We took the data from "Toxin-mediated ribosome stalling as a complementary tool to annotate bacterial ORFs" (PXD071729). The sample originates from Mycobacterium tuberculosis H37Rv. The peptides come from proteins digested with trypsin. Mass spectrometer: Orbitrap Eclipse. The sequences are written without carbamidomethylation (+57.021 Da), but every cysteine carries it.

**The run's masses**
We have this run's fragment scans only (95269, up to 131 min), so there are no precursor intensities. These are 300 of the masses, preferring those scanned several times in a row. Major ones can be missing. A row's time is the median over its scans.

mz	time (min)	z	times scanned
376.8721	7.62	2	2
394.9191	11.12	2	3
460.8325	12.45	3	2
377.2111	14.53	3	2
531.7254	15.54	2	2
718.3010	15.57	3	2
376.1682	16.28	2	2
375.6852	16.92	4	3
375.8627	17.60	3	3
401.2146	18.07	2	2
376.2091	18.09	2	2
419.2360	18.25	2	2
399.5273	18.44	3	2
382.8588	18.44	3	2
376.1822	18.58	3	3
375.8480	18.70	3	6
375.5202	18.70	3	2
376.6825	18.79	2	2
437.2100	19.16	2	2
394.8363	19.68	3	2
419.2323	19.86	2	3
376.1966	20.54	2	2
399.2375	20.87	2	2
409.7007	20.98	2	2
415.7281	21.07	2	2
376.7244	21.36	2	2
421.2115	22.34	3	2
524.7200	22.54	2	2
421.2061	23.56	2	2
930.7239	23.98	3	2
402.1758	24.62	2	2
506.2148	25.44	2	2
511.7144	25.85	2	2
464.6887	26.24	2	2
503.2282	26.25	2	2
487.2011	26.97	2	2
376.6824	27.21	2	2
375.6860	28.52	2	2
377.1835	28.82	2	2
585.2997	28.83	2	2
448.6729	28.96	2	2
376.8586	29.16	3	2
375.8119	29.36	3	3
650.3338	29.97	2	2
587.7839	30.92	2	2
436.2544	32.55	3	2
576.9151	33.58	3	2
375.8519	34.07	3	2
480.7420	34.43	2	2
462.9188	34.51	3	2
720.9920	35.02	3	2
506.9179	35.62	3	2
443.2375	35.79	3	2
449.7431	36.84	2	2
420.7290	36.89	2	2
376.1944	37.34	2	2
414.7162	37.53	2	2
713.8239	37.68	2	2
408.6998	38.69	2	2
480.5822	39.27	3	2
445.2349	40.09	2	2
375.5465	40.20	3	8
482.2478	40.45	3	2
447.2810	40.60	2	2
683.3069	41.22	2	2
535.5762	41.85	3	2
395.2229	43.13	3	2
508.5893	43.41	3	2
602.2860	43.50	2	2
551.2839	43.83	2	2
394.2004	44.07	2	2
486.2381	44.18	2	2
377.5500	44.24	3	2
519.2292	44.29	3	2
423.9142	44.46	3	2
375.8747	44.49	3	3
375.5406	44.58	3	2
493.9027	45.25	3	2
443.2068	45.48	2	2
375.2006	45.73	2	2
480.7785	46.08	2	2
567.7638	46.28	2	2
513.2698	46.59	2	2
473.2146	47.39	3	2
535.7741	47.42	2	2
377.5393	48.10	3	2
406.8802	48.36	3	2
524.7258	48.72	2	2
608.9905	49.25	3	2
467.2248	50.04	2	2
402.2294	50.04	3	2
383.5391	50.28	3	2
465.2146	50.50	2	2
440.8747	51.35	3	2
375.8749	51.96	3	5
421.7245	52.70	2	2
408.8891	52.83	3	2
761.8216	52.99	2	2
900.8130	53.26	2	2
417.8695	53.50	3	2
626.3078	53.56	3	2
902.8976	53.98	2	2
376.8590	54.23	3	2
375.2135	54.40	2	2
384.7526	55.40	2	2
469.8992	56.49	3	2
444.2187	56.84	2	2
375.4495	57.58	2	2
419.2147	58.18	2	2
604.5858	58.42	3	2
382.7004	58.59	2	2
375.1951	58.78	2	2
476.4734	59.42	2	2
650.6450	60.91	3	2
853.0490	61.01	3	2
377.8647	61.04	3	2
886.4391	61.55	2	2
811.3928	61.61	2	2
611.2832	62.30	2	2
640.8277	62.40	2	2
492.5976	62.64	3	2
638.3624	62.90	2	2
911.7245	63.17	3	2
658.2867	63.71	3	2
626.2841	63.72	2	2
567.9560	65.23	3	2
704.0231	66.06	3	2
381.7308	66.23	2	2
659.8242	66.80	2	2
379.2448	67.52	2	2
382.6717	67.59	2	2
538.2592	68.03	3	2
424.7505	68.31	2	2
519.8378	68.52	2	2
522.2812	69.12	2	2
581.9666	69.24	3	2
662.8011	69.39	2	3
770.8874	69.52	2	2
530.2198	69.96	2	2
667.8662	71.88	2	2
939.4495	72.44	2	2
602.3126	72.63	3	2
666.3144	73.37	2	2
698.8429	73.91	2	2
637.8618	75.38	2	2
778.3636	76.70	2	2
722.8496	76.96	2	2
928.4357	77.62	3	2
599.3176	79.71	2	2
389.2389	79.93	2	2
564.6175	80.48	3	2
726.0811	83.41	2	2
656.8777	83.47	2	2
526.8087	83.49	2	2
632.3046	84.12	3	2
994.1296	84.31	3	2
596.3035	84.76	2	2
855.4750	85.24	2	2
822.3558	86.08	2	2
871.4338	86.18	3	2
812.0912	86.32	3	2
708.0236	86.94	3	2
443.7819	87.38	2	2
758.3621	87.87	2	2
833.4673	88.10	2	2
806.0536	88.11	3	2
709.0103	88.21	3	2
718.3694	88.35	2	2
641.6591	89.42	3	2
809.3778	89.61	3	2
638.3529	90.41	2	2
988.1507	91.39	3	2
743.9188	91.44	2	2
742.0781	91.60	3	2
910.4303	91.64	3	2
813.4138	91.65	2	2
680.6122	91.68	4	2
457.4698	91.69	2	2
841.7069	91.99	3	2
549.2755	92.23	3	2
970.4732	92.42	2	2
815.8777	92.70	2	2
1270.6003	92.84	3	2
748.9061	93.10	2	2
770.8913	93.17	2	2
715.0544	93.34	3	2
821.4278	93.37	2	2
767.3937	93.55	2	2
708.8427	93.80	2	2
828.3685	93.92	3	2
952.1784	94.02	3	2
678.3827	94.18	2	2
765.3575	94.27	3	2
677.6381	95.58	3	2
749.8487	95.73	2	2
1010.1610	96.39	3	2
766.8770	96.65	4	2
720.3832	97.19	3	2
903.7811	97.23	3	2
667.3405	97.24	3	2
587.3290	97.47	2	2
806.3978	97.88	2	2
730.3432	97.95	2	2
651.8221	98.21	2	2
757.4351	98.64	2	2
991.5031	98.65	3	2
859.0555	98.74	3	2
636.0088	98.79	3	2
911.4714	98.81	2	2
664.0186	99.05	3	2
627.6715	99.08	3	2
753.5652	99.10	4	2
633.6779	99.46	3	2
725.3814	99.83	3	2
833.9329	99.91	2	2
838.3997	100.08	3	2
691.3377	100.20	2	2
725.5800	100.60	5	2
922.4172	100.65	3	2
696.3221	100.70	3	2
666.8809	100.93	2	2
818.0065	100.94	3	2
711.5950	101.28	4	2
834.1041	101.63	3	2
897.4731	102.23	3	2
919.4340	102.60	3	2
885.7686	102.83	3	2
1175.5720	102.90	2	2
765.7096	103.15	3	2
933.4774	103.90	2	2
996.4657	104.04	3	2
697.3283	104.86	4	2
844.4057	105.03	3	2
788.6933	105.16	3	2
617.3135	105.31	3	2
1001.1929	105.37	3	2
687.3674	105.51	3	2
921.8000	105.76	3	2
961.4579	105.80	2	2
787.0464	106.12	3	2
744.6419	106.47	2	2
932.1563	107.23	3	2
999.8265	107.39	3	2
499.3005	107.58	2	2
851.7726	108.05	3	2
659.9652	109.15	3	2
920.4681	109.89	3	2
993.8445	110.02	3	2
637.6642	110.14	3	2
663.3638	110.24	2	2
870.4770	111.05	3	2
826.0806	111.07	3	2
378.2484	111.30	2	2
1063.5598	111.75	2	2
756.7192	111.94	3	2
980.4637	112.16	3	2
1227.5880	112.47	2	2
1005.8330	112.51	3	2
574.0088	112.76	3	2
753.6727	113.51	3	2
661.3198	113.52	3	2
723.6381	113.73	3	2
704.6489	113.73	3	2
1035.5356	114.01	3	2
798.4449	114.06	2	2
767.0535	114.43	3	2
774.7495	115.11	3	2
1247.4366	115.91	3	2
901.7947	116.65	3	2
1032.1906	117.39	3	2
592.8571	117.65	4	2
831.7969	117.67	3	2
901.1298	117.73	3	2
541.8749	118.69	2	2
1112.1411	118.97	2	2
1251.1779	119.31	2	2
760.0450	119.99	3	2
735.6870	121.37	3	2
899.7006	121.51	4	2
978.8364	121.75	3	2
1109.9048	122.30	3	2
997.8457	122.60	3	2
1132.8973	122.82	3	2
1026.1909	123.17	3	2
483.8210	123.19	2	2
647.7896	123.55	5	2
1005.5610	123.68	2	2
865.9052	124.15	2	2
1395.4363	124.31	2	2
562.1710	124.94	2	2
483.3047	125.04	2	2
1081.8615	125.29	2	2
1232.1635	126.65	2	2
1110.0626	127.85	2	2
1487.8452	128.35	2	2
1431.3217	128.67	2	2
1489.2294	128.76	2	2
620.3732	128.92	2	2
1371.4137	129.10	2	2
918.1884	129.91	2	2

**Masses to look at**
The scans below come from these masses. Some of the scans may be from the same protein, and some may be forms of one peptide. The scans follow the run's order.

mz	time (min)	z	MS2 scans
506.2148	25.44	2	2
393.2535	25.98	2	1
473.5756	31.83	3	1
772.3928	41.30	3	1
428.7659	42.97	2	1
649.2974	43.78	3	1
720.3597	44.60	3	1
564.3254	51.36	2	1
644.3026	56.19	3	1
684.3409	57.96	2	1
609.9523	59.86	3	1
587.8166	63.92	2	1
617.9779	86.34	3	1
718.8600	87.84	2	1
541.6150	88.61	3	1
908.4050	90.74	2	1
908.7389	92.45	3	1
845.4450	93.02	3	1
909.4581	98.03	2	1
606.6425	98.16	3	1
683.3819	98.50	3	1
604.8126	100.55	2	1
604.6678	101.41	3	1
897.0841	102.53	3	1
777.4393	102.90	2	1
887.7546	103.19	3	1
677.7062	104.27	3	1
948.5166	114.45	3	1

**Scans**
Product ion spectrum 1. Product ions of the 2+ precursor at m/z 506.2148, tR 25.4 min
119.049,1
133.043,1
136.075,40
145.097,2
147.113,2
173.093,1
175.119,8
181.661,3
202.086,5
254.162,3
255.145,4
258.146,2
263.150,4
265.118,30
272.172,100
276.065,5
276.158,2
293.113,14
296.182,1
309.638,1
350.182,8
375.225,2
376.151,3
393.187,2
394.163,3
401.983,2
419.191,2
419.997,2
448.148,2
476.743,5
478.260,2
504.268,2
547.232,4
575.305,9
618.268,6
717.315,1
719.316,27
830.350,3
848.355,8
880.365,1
What each peak is: 175.119 y1, 272.172 y2, 547.232 y4, 618.268 y5, 309.638 y5++, 719.316 y6, 848.355 y7, 293.113 b2, 394.163 b3, 254.162 y2-H2O, 255.145 y2-NH3, 830.350 y7-H2O, 376.151 b3-H2O, 265.118 a2, 145.097 internal-TA-CO, 173.093 internal-TA, 276.065 internal-CD, 448.148 internal-TACD, 133.043 immonium C(cam), 136.075 immonium Y
Best candidate: YETACDPR - confident
From: Phospho-2-dehydro-3-deoxyheptonate aldolase AroG (aroG, O53512)

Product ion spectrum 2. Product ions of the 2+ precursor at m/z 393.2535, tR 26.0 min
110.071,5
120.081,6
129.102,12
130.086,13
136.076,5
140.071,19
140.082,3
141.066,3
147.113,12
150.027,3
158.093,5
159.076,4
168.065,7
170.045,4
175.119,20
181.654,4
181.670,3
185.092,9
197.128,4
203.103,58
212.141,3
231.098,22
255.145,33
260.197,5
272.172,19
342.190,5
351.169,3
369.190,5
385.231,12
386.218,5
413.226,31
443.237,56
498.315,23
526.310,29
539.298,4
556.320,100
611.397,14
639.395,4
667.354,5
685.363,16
What each peak is: 147.113 y1, 260.197 y2, 342.190 b3, 413.226 b4, 526.310 b5, 639.395 b6, 129.102 y1-H2O, 130.086 y1-NH3, 255.145 b5-NH3++, 385.231 a4, 498.315 a5, 611.397 a6
Best candidate: RANAILK - probable
From: Insertion element IS6110 uncharacterized 12.0 kDa protein (Rv0795, P9WKH5) (or a close relative)
Another precursor seems to contribute: TELGNPR (2+, m/z 393.71): 175.119 y1, 231.098 b2, 272.172 y2, 386.218 y3, 443.237 y4, 556.320 y5, 685.363 y6

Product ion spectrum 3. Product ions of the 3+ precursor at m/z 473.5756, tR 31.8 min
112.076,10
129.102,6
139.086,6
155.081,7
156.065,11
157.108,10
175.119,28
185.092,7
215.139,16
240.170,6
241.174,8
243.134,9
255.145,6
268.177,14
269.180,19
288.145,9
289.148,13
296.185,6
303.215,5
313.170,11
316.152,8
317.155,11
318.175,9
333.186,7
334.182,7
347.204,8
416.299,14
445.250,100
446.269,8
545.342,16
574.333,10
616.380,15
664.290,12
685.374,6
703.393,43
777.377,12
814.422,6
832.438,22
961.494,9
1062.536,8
What each peak is: 175.119 y1, 303.215 y2, 416.299 y3, 545.342 y4, 616.380 y5, 832.438 y7, 961.494 y8, 1062.536 y9, 155.081 b2, 157.108 y1-H2O
Best candidate: PGTTTEESAELKR - possible; or PGTTTEESAEIKR - unlikely
The I/L forms fit the peaks equally well.
From: Insertion element IS6110 uncharacterized 12.0 kDa protein (Rv0795, P9WKH5) (or a close relative)

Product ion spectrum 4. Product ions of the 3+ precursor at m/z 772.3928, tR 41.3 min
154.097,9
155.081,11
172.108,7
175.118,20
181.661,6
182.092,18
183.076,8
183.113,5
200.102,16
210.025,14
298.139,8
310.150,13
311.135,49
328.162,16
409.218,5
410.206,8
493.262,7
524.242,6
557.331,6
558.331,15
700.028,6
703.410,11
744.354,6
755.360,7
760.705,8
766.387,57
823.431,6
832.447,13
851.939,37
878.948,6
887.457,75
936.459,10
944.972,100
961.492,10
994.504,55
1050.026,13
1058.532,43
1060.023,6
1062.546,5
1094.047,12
What each peak is: 175.118 y1, 703.410 y6, 832.447 y7, 961.492 y8, 1062.546 y9, 823.431 y15++, 851.939 y16++, 887.457 y17++, 944.972 y18++, 1058.532 y20++, 1094.047 y21++, 200.102 b2, 328.162 b3, 994.504 b10, 878.948 y17-NH3++, 936.459 y18-NH3++, 1050.026 y20-NH3++, 182.092 b2-H2O, 183.076 b2-NH3, 310.150 b3-H2O, 311.135 b3-NH3, 409.218 b4-H2O, 410.206 b4-NH3, 524.242 b5-H2O, 172.108 a2, 766.387 prec-H2O+++, 155.081 internal-PG
Best candidate: QAQVDAGARPGTTTEESAELKR - likely; or QAQVDAGARPGTTTEESAEIKR - unlikely
The I/L forms fit the peaks equally well.
From: Insertion element IS6110 uncharacterized 12.0 kDa protein (Rv0795, P9WKH5) (or a close relative)

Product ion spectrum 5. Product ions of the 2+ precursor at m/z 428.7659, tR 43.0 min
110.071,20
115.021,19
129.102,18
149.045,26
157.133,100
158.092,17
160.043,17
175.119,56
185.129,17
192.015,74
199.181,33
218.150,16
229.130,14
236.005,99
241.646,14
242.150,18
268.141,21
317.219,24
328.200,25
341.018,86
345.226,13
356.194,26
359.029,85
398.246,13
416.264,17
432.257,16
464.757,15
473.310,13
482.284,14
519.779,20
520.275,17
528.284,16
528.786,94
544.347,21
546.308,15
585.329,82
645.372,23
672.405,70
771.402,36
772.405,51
What each peak is: 175.119 y1, 242.150 b3, 398.246 b4, 158.092 y1-NH3
Best candidate: GIARAGRR - unlikely; or ALGRAGRR - unlikely
More than one peptide fits the precursor and some of the fragments.

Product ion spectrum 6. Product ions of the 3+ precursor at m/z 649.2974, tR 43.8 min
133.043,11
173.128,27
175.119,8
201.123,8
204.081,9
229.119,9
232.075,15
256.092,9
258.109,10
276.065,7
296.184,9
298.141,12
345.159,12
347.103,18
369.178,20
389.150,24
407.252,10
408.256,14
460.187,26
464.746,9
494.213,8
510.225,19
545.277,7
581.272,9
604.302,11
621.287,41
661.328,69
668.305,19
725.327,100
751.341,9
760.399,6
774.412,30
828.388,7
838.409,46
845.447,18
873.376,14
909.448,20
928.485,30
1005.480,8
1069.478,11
What each peak is: none made
Best candidate: no confident match

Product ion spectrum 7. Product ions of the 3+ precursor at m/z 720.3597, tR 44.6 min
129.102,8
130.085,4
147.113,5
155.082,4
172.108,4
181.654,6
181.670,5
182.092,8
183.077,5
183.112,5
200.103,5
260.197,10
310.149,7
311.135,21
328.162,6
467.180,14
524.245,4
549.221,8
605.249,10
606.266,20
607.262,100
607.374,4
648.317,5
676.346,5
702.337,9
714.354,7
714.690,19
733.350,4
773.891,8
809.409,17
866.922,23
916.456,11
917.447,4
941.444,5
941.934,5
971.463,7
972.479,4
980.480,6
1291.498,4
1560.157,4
What each peak is: 147.113 y1, 260.197 y2, 676.346 y6, 773.891 y15++, 809.409 y16++, 866.922 y17++, 916.456 y18++, 980.480 y19++, 200.103 b2, 328.162 b3, 129.102 y1-H2O, 130.085 y1-NH3, 182.092 b2-H2O, 183.077 b2-NH3, 310.149 b3-H2O, 311.135 b3-NH3, 524.245 b5-H2O, 733.350 b15-H2O++, 941.934 b19-NH3++, 172.108 a2, 714.354 prec-H2O+++, 155.082 internal-PG
Best candidate: QAQVDAGARPGTTTEESAELK - possible; or QAQVDAGARPGTTTEESAEIK - unlikely
The I/L forms fit the peaks equally well.
From: Insertion element IS6110 uncharacterized 12.0 kDa protein (Rv0795, P9WKH5) (or a close relative)

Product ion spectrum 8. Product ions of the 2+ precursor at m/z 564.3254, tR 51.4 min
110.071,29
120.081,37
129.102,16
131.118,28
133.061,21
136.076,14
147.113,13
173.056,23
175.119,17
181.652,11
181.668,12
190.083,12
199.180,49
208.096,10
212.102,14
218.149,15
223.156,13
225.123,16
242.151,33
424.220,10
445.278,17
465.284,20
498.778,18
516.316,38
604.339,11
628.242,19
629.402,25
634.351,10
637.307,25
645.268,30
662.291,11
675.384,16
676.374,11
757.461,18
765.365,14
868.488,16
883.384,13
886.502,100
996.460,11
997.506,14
What each peak is: 147.113 y1, 218.149 y2, 445.278 y4, 516.316 y5, 629.402 y6, 757.461 y7, 886.502 y8, 242.151 b2, 129.102 y1-H2O, 868.488 y8-H2O, 498.778 y9-H2O++, 225.123 b2-NH3
Best candidate: LQEQLAQVAK - confident
From: Phospho-2-dehydro-3-deoxyheptonate aldolase AroG (aroG, O53512)

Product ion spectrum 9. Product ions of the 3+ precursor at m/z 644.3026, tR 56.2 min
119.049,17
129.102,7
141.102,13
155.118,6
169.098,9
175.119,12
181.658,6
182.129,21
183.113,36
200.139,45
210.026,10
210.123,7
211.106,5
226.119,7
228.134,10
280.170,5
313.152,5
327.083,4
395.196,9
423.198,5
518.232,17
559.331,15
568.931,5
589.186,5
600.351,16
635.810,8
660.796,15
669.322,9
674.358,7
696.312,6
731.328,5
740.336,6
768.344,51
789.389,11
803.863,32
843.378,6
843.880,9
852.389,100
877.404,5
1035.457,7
What each peak is: 175.119 y1, 559.331 y4, 280.170 y4++, 674.358 y5, 789.389 y6, 395.196 y6++, 1035.457 y8, 518.232 y8++, 660.796 y11++, 696.312 y12++, 768.344 y14++, 803.863 y15++, 852.389 y16++, 228.134 b2, 731.328 y13-NH3++, 843.378 y16-H2O++, 843.880 y16-NH3++, 210.123 b2-H2O, 211.106 b2-NH3, 200.139 a2, 141.102 internal-PA-CO, 169.098 internal-PA, 226.119 internal-PAG, 313.152 internal-PAGS
Best candidate: QVPAGSAGIDMDDDERVR - confident
From: DoxX family protein (Rv3005c, I6YAV3)

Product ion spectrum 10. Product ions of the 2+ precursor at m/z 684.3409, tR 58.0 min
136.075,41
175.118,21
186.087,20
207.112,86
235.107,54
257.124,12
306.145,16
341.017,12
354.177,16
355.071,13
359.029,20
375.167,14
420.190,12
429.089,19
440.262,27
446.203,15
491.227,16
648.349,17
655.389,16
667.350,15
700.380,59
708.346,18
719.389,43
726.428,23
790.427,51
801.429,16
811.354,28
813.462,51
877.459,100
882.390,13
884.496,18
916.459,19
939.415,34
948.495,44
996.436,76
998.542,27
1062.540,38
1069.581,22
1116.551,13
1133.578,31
What each peak is: 175.118 y1, 648.349 y5, 719.389 y6, 790.427 y7, 877.459 y8, 948.495 y9, 1062.540 y10, 1133.578 y11, 235.107 b2, 306.145 b3, 420.190 b4, 491.227 b5, 655.389 y6-CH4SO, 726.428 y7-CH4SO, 813.462 y8-CH4SO, 884.496 y9-CH4SO, 998.542 y10-CH4SO, 1069.581 y11-CH4SO, 1116.551 y11-NH3, 207.112 a2, 186.087 internal-AN, 257.124 internal-ANA, 136.075 immonium Y
Best candidate: AYANASAAM(ox)NLVR - confident
From: Phospho-2-dehydro-3-deoxyheptonate aldolase AroG (aroG, O53512)

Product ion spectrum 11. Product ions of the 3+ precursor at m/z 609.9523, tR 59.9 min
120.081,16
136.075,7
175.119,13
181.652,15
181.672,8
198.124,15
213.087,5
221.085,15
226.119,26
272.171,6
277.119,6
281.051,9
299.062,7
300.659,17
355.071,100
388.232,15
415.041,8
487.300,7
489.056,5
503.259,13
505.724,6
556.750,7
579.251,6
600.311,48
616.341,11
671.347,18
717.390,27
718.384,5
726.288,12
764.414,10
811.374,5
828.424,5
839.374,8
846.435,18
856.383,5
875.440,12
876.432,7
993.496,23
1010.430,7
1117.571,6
What each peak is: 175.119 y1, 388.232 y4, 503.259 y5, 600.311 y6, 300.659 y6++, 671.347 y7, 875.440 y9, 579.251 b5, 726.288 b6, 839.374 b7, 1010.430 b9, 505.724 b9++, 811.374 a7, 120.081 immonium F, 136.075 immonium Y
Best candidate: SYRGDM(ox)INGFAPDAAAR - confident
From: Phospho-2-dehydro-3-deoxyheptonate aldolase AroG (aroG, O53512)

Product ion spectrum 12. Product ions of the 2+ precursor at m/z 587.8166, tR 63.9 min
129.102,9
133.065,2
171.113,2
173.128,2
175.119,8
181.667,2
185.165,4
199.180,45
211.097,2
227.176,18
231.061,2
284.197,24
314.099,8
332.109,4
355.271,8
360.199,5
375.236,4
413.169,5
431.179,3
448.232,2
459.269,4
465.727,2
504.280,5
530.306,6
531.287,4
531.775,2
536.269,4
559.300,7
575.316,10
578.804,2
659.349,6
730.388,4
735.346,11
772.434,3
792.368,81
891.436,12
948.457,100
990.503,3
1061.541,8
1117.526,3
What each peak is: 175.119 y1, 375.236 y3, 504.280 y4, 575.316 y5, 735.346 y6, 792.368 y7, 891.436 y8, 948.457 y9, 1061.541 y10, 227.176 b2, 284.197 b3, 465.727 y9-H2O++, 199.180 a2, 171.113 internal-LG
Best candidate: LLGVGCAETVR - confident
From: Insertion element IS6110 uncharacterized 12.0 kDa protein (Rv0795, P9WKH5)
Another precursor seems to contribute: DDTVIVDGGGTAEAVANR (3+, m/z 587.29): 231.061 b2, 332.109 b3, 360.199 y3, 431.179 b4, 459.269 y4, 530.306 y5, 659.349 y6, 730.388 y7, 1117.526 y12

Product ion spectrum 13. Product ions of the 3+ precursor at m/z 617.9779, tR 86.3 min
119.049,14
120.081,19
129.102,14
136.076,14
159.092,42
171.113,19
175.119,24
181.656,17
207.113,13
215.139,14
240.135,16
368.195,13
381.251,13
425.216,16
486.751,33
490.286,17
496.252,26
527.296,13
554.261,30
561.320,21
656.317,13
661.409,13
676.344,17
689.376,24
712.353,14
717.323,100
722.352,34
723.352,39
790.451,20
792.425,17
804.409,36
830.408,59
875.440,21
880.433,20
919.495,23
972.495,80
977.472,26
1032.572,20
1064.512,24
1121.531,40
What each peak is: 175.119 y1, 490.286 y4, 561.320 y5, 689.376 y6, 804.409 y7, 875.440 y8, 972.495 y9, 486.751 y9++, 240.135 b3, 368.195 b4, 496.252 b5, 880.433 b8, 977.472 b9, 676.344 b7-H2O, 425.216 internal-AQQP, 159.092 immonium W
Best candidate: PAAQQPTWPADQALAMR - confident
From: Phospho-2-dehydro-3-deoxyheptonate aldolase AroG (aroG, O53512)

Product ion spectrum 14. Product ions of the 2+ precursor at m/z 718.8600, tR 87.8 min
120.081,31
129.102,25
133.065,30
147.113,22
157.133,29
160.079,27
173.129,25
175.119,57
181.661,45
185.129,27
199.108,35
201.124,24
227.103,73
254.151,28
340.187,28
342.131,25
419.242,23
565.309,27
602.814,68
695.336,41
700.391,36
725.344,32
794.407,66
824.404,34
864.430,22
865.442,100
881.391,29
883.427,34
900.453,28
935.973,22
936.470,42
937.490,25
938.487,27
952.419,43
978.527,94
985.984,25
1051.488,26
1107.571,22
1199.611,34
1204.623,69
What each peak is: 175.119 y1, 695.336 y5, 794.407 y6, 865.442 y7, 978.527 y8, 1107.571 y9, 1204.623 y10, 602.814 y10++, 340.187 internal-PEL
Best candidate: MTPELAVEYVER - confident
From: Phospho-2-dehydro-3-deoxyheptonate aldolase AroG (aroG, O53512)

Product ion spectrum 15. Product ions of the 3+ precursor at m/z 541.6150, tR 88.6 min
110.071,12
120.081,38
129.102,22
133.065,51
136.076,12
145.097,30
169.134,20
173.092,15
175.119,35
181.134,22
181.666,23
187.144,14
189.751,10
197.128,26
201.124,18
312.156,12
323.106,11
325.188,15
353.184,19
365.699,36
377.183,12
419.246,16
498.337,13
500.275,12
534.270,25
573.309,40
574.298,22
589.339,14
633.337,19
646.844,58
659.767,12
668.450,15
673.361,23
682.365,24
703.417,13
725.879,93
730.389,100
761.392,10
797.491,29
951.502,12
What each peak is: 175.119 y1, 573.309 y10++, 646.844 y11++, 682.365 y12++, 725.879 y13++, 761.392 y14++, 173.092 b2, 673.361 y12-H2O++, 145.097 a2, 377.183 internal-ASAF, 120.081 immonium F
Best candidate: TASAFFAAELDRPAR - probable
From: Insertion element IS6110 uncharacterized 12.0 kDa protein (Rv0795, P9WKH5) (or a close relative)

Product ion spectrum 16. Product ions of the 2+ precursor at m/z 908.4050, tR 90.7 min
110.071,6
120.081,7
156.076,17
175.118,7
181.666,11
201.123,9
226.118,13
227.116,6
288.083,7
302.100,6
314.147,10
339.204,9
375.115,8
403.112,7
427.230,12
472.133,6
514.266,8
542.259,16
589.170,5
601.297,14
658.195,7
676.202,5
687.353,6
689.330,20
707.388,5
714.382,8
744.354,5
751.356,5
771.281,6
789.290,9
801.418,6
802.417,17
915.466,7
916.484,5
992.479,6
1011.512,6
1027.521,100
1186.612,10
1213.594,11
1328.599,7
What each peak is: 156.076 y1, 227.116 y2, 314.147 y3, 427.230 y4, 542.259 y5, 689.330 y6, 802.417 y7, 1027.521 y9, 514.266 y9++, 1213.594 y11, 1328.599 y12, 201.123 b2, 789.290 b8, 771.281 b8-H2O, 226.118 internal-PQ, 288.083 internal-DGD, 302.100 internal-DGE, 339.204 internal-PQL, 375.115 internal-SDGD, 403.112 internal-DGDD, 601.297 internal-PQLFD, 714.382 internal-PQLFDL, 110.071 immonium H, 120.081 immonium F
Best candidate: LSDGDDGEPQLFDLSAH - confident
From: Phospho-2-dehydro-3-deoxyheptonate aldolase AroG (aroG, O53512)

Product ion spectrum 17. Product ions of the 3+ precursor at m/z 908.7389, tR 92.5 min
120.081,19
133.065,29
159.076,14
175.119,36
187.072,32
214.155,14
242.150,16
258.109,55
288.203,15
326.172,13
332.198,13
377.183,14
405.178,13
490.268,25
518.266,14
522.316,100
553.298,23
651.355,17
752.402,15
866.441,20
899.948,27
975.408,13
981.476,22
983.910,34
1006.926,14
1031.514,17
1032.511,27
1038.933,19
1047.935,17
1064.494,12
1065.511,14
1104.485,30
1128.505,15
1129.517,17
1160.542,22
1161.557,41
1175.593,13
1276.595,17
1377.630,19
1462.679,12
What each peak is: 175.119 y1, 288.203 y2, 522.316 y4, 651.355 y5, 752.402 y6, 866.441 y7, 981.476 y8, 1128.505 y9, 187.072 b2, 258.109 b3, 405.178 b4, 518.266 b5, 1038.933 y18-NH3++, 159.076 a2, 377.183 a4, 490.268 a5, 214.155 internal-LQ-CO, 242.150 internal-LQ, 332.198 internal-AFL, 120.081 immonium F, 1129.517 y9 M+1
Best candidate: GEAFLLQGGDCAETFM(ox)DNTEPHIR - confident
From: Phospho-2-dehydro-3-deoxyheptonate aldolase AroG (aroG, O53512)

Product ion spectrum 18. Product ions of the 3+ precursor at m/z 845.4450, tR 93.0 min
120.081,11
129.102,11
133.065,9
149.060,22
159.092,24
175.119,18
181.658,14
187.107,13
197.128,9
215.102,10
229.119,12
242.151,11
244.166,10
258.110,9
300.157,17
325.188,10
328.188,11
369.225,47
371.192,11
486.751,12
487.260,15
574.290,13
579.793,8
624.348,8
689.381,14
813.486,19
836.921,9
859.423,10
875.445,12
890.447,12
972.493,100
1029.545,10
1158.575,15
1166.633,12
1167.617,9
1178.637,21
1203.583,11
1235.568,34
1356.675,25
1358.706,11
Against scan 13, the neutral mass is about 682.40 Da heavier. Recurring here: scan 13's y1, y6, y8, y9 and y9++.
What each peak is: 175.119 y1, 689.381 y6, 875.445 y8, 972.493 y9, 486.751 y9++, 1158.575 y10, 579.793 y10++, 1356.675 y12, 229.119 b2, 300.157 b3, 371.192 b4, 258.110 internal-DAA, 159.092 immonium W
Best candidate: LDAALAKPAAQQPTWPADQALAMR - probable
From: Phospho-2-dehydro-3-deoxyheptonate aldolase AroG (aroG, O53512)

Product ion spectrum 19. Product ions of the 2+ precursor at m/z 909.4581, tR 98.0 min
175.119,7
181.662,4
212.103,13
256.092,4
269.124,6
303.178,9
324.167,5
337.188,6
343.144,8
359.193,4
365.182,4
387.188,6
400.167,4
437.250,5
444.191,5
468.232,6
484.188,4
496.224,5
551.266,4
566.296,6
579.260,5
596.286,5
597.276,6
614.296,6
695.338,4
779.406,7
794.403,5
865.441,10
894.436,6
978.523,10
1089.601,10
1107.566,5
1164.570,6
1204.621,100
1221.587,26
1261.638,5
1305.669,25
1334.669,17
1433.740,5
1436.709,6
Compared with scan 14, the neutral mass is about 381.20 Da heavier. Shared peaks include that scan's y1, y5, y6, y7, y8, y9 and y10.
What each peak is: 175.119 y1, 566.296 y4, 695.338 y5, 794.403 y6, 865.441 y7, 978.523 y8, 1107.566 y9, 1204.621 y10, 1305.669 y11, 1436.709 y12, 614.296 b6, 365.182 b4-NH3, 496.224 b5-NH3, 596.286 b6-H2O, 597.276 b6-NH3, 212.103 internal-PN, 269.124 internal-GPN, 343.144 internal-PNM, 400.167 internal-GPNM, 444.191 internal-PNMT
Best candidate: LGPNMTPELAVEYVER - confident
From: Phospho-2-dehydro-3-deoxyheptonate aldolase AroG (aroG, O53512)

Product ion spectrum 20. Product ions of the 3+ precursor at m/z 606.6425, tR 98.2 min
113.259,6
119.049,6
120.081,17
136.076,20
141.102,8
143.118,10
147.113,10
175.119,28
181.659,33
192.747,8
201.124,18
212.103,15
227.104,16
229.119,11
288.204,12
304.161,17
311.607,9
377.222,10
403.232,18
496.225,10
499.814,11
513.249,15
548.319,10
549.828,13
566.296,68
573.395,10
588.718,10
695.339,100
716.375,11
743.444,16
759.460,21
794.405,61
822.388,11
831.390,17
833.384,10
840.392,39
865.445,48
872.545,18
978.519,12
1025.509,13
The same neutral mass as scan 19, at another charge and at about the same time. Recurring here: scan 19's y1, y4, y5, y6, y7 and y8.
What each peak is: 175.119 y1, 304.161 y2, 403.232 y3, 566.296 y4, 695.339 y5, 794.405 y6, 865.445 y7, 978.519 y8, 513.249 b5, 840.392 b8, 496.225 b5-NH3, 822.388 b8-H2O, 143.118 a2, 201.124 internal-VE-CO, 212.103 internal-PN, 227.104 internal-PE, 229.119 internal-VE, 136.076 immonium Y
Best candidate: LGPNMTPELAVEYVER - confident
From: Phospho-2-dehydro-3-deoxyheptonate aldolase AroG (aroG, O53512)

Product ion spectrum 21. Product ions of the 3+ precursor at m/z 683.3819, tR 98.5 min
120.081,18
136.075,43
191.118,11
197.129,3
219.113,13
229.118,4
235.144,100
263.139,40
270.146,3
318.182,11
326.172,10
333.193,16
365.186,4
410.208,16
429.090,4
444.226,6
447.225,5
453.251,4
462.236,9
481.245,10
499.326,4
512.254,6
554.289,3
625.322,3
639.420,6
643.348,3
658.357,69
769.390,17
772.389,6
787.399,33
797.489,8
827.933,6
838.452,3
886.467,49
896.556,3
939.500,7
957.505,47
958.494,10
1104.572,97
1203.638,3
What each peak is: 499.326 y5, 797.489 y8, 896.556 y9, 120.081 immonium F
Best candidate: QIDGAHIAFAQVIANPVGVK - possible
From: Phospho-2-dehydro-3-deoxyheptonate aldolase AroG (aroG, O53512), if the peptide is right

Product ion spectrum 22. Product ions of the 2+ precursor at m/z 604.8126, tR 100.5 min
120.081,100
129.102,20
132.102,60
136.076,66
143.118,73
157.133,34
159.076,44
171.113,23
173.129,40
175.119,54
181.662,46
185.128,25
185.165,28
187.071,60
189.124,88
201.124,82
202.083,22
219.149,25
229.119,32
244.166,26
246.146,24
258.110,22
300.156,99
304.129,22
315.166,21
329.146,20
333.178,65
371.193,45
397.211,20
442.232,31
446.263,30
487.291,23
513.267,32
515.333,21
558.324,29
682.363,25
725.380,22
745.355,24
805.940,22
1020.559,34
What each peak is: 132.102 y1, 189.124 y2, 246.146 y3, 333.178 y4, 446.263 y5, 187.071 b2, 300.156 b3, 371.193 b4, 442.232 b5, 513.267 b6, 171.113 y2-H2O, 315.166 y4-H2O, 745.355 b8-H2O, 159.076 a2, 157.133 internal-AL-CO, 173.129 internal-LS-CO, 185.128 internal-AL, 201.124 internal-LS, 202.083 internal-SGG, 136.076 immonium Y
Best candidate: DALAAASYLSGGL - confident
From: PE family immunomodulator PE15 (PE15, P9WIH1)

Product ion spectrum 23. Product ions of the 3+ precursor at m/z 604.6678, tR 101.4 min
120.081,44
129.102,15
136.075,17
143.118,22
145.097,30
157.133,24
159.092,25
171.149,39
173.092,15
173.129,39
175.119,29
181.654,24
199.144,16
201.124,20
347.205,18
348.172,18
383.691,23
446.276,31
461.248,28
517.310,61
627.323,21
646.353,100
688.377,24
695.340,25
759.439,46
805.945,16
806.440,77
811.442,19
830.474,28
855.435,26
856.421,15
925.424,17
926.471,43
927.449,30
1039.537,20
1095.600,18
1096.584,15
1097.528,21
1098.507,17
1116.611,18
What each peak is: 175.119 y1, 347.205 y3, 446.276 y4, 517.310 y5, 646.353 y6, 759.439 y7, 830.474 y8, 1116.611 y12, 199.144 b2, 806.440 b9-H2O, 171.149 a2, 145.097 internal-TA-CO, 173.092 internal-TA, 173.129 internal-SL-CO, 201.124 internal-SL
Best candidate: VVPESLAGASAAIEAVTAR - confident
From: PE family immunomodulator PE15 (PE15, P9WIH1)

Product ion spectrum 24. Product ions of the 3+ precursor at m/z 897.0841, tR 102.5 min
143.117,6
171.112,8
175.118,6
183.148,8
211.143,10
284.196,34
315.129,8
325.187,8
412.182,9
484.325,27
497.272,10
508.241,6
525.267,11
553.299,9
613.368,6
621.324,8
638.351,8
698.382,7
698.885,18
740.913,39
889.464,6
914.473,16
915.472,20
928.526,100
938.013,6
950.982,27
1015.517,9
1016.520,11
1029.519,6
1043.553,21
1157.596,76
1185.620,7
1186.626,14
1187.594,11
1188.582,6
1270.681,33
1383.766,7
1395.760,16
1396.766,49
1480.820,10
What each peak is: 175.118 y1, 1029.519 y8, 1187.594 y10, 950.982 y16++, 1015.517 y17++
Best candidate: LSDGDDGEPQLFDLSAHTVW(diox)IGER - unlikely
From: Phospho-2-dehydro-3-deoxyheptonate aldolase AroG (aroG, O53512), if the peptide is right

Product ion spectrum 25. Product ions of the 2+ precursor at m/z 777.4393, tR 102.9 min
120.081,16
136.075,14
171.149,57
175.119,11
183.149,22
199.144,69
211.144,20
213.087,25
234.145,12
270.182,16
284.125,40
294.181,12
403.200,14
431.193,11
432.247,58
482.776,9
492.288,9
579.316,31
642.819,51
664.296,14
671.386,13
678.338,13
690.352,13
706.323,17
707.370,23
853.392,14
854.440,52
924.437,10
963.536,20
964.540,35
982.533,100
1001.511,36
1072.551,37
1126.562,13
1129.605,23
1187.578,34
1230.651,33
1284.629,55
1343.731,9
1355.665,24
What each peak is: 175.119 y1, 671.386 y6, 982.533 y9, 1129.605 y10, 1230.651 y11, 1343.731 y12, 211.144 b2, 183.149 a2, 120.081 immonium F
Best candidate: LPITFPVDLGQTPR - probable
From: Probable beta-glucosidase BglS (Gentiobiase) (Cellobiase) (Beta-D-glucoside glucohydrolase) (bglS, O07430)
Another precursor seems to contribute: VVAPDAFFQFPTSK (2+, m/z 777.40): 199.144 b2, 234.145 y2, 270.182 b3, 432.247 y4, 579.316 y5, 707.370 y6, 854.440 y7, 1001.511 y8, 1072.551 y9, 1187.578 y10, 1284.629 y11, 1355.665 y12

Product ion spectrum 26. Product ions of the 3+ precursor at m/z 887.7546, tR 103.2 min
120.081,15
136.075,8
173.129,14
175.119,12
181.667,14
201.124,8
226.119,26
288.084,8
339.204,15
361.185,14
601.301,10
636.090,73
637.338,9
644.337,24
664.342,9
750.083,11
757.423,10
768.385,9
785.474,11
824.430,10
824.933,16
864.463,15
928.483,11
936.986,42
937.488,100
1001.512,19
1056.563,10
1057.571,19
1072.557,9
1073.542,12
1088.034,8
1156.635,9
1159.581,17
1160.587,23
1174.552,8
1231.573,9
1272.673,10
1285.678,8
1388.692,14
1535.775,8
What each peak is: 175.119 y1, 361.185 y3, 664.342 y5, 864.463 y7, 1001.512 y8, 1072.557 y9, 1159.581 y10, 1272.673 y11, 824.430 y14++, 936.986 y16++, 201.124 b2, 928.483 y16-NH3++, 173.129 a2, 288.084 internal-DGD, 339.204 internal-PQL, 601.301 internal-PQLFD, 120.081 immonium F, 824.933 y14++ M+1, 1160.587 y10 M+1
Best candidate: LSDGDDGEPQLFDLSAHTVW(kyn)IGER - possible
From: Phospho-2-dehydro-3-deoxyheptonate aldolase AroG (aroG, O53512), if the peptide is right

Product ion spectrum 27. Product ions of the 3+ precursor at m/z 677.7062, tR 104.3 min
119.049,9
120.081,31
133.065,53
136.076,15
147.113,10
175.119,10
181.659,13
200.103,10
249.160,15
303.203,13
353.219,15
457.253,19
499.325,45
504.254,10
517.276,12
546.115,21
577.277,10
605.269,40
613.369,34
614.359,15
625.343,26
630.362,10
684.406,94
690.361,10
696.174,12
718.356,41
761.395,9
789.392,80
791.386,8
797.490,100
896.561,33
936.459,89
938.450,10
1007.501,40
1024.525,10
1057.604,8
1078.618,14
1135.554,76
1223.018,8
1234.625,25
What each peak is: 147.113 y1, 303.203 y3, 499.325 y5, 613.369 y6, 684.406 y7, 797.490 y8, 896.561 y9, 605.269 b6, 718.356 b7, 789.392 b8, 936.459 b9, 1007.501 b10, 504.254 b10++, 1135.554 b11, 1234.625 b12, 577.277 a6, 690.361 a7, 761.395 a8, 200.103 internal-AQ, 353.219 internal-PVGV, 120.081 immonium F
Best candidate: (pyro)-QIDGAHIAFAQVIANPVGVK - confident
From: Phospho-2-dehydro-3-deoxyheptonate aldolase AroG (aroG, O53512)

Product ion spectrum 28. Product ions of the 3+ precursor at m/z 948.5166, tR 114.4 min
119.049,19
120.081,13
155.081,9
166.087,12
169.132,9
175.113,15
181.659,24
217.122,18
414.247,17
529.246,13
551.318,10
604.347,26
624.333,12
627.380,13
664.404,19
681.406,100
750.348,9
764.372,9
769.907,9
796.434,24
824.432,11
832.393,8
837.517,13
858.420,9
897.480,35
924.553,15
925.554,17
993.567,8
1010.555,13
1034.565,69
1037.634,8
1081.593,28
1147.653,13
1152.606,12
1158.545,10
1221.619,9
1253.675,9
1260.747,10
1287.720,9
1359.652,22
What each peak is: 414.247 y4, 681.406 y7, 796.434 y8, 897.480 y9, 1010.555 y10, 1081.593 y11, 1253.675 y13, 769.907 y16++, 993.567 b10, 551.318 b6-H2O, 664.404 b7-H2O, 1287.720 b14-H2O, 529.246 internal-PGMTAA
Best candidate: SATPVLLPDVVAAAPGMTAALTDPVAPAAR - probable
From: Lipoprotein LpqS (lpqS, O53859)

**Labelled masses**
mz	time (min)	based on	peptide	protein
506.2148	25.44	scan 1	YETACDPR	aroG
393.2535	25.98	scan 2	RANAILK	Rv0795 (or a close relative)
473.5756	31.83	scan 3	PGTTTEESAELKR (I or L uncertain)	Rv0795 (or a close relative)
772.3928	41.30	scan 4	QAQVDAGARPGTTTEESAELKR (I or L uncertain)	Rv0795 (or a close relative)
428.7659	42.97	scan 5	GIARAGRR (only a guess)	-
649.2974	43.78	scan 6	unassigned	-
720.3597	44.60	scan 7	QAQVDAGARPGTTTEESAELK (I or L uncertain)	Rv0795 (or a close relative)
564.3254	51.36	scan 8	LQEQLAQVAK	aroG
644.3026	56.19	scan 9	QVPAGSAGIDMDDDERVR	DoxX family protein (I6YAV3)
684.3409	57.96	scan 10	AYANASAAM(ox)NLVR	aroG
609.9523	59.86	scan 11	SYRGDM(ox)INGFAPDAAAR	aroG
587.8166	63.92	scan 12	LLGVGCAETVR	Rv0795
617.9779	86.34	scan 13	PAAQQPTWPADQALAMR	aroG
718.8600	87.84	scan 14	MTPELAVEYVER	aroG
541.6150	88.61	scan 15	TASAFFAAELDRPAR	Rv0795 (or a close relative)
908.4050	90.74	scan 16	LSDGDDGEPQLFDLSAH	aroG
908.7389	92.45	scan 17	GEAFLLQGGDCAETFM(ox)DNTEPHIR	aroG
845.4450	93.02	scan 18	LDAALAKPAAQQPTWPADQALAMR	aroG
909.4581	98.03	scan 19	LGPNMTPELAVEYVER	aroG
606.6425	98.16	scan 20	LGPNMTPELAVEYVER	aroG
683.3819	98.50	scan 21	QIDGAHIAFAQVIANPVGVK (uncertain)	aroG, if the peptide is right
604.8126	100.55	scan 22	DALAAASYLSGGL	PE15
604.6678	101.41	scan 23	VVPESLAGASAAIEAVTAR	PE15
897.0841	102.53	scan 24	LSDGDDGEPQLFDLSAHTVW(diox)IGER (only a guess)	aroG, if the peptide is right
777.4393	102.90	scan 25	LPITFPVDLGQTPR	bglS
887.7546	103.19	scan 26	LSDGDDGEPQLFDLSAHTVW(kyn)IGER (only a guess)	aroG, if the peptide is right
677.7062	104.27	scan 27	(pyro)-QIDGAHIAFAQVIANPVGVK	aroG
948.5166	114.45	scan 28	SATPVLLPDVVAAAPGMTAALTDPVAPAAR	lpqS

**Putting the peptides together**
- Scans 1, 8, 10, 11, 13, 14, 16, 17, 18, 19, 20 and 27: 11 peptides of Phospho-2-dehydro-3-deoxyheptonate aldolase AroG (aroG, O53512). These scans cover residues 26-49, 67-100, 146-162, 172-184, 261-277, 287-322 and 436-443 of its 462 residues. Scans 21, 24 and 26 may belong here too.
- Scans 2, 3, 4, 7, 12 and 15: 6 peptides of Insertion element IS6110 uncharacterized 12.0 kDa protein (Rv0795, P9WKH5). These scans cover residues 41-51, 56-77 and 87-108 of its 108 residues. 5 of the peptides could also come from a close relative.
- Scans 22 and 23: 2 peptides of PE family immunomodulator PE15 (PE15, P9WIH1). These scans cover residues 5-23 and 90-102 of its 102 residues.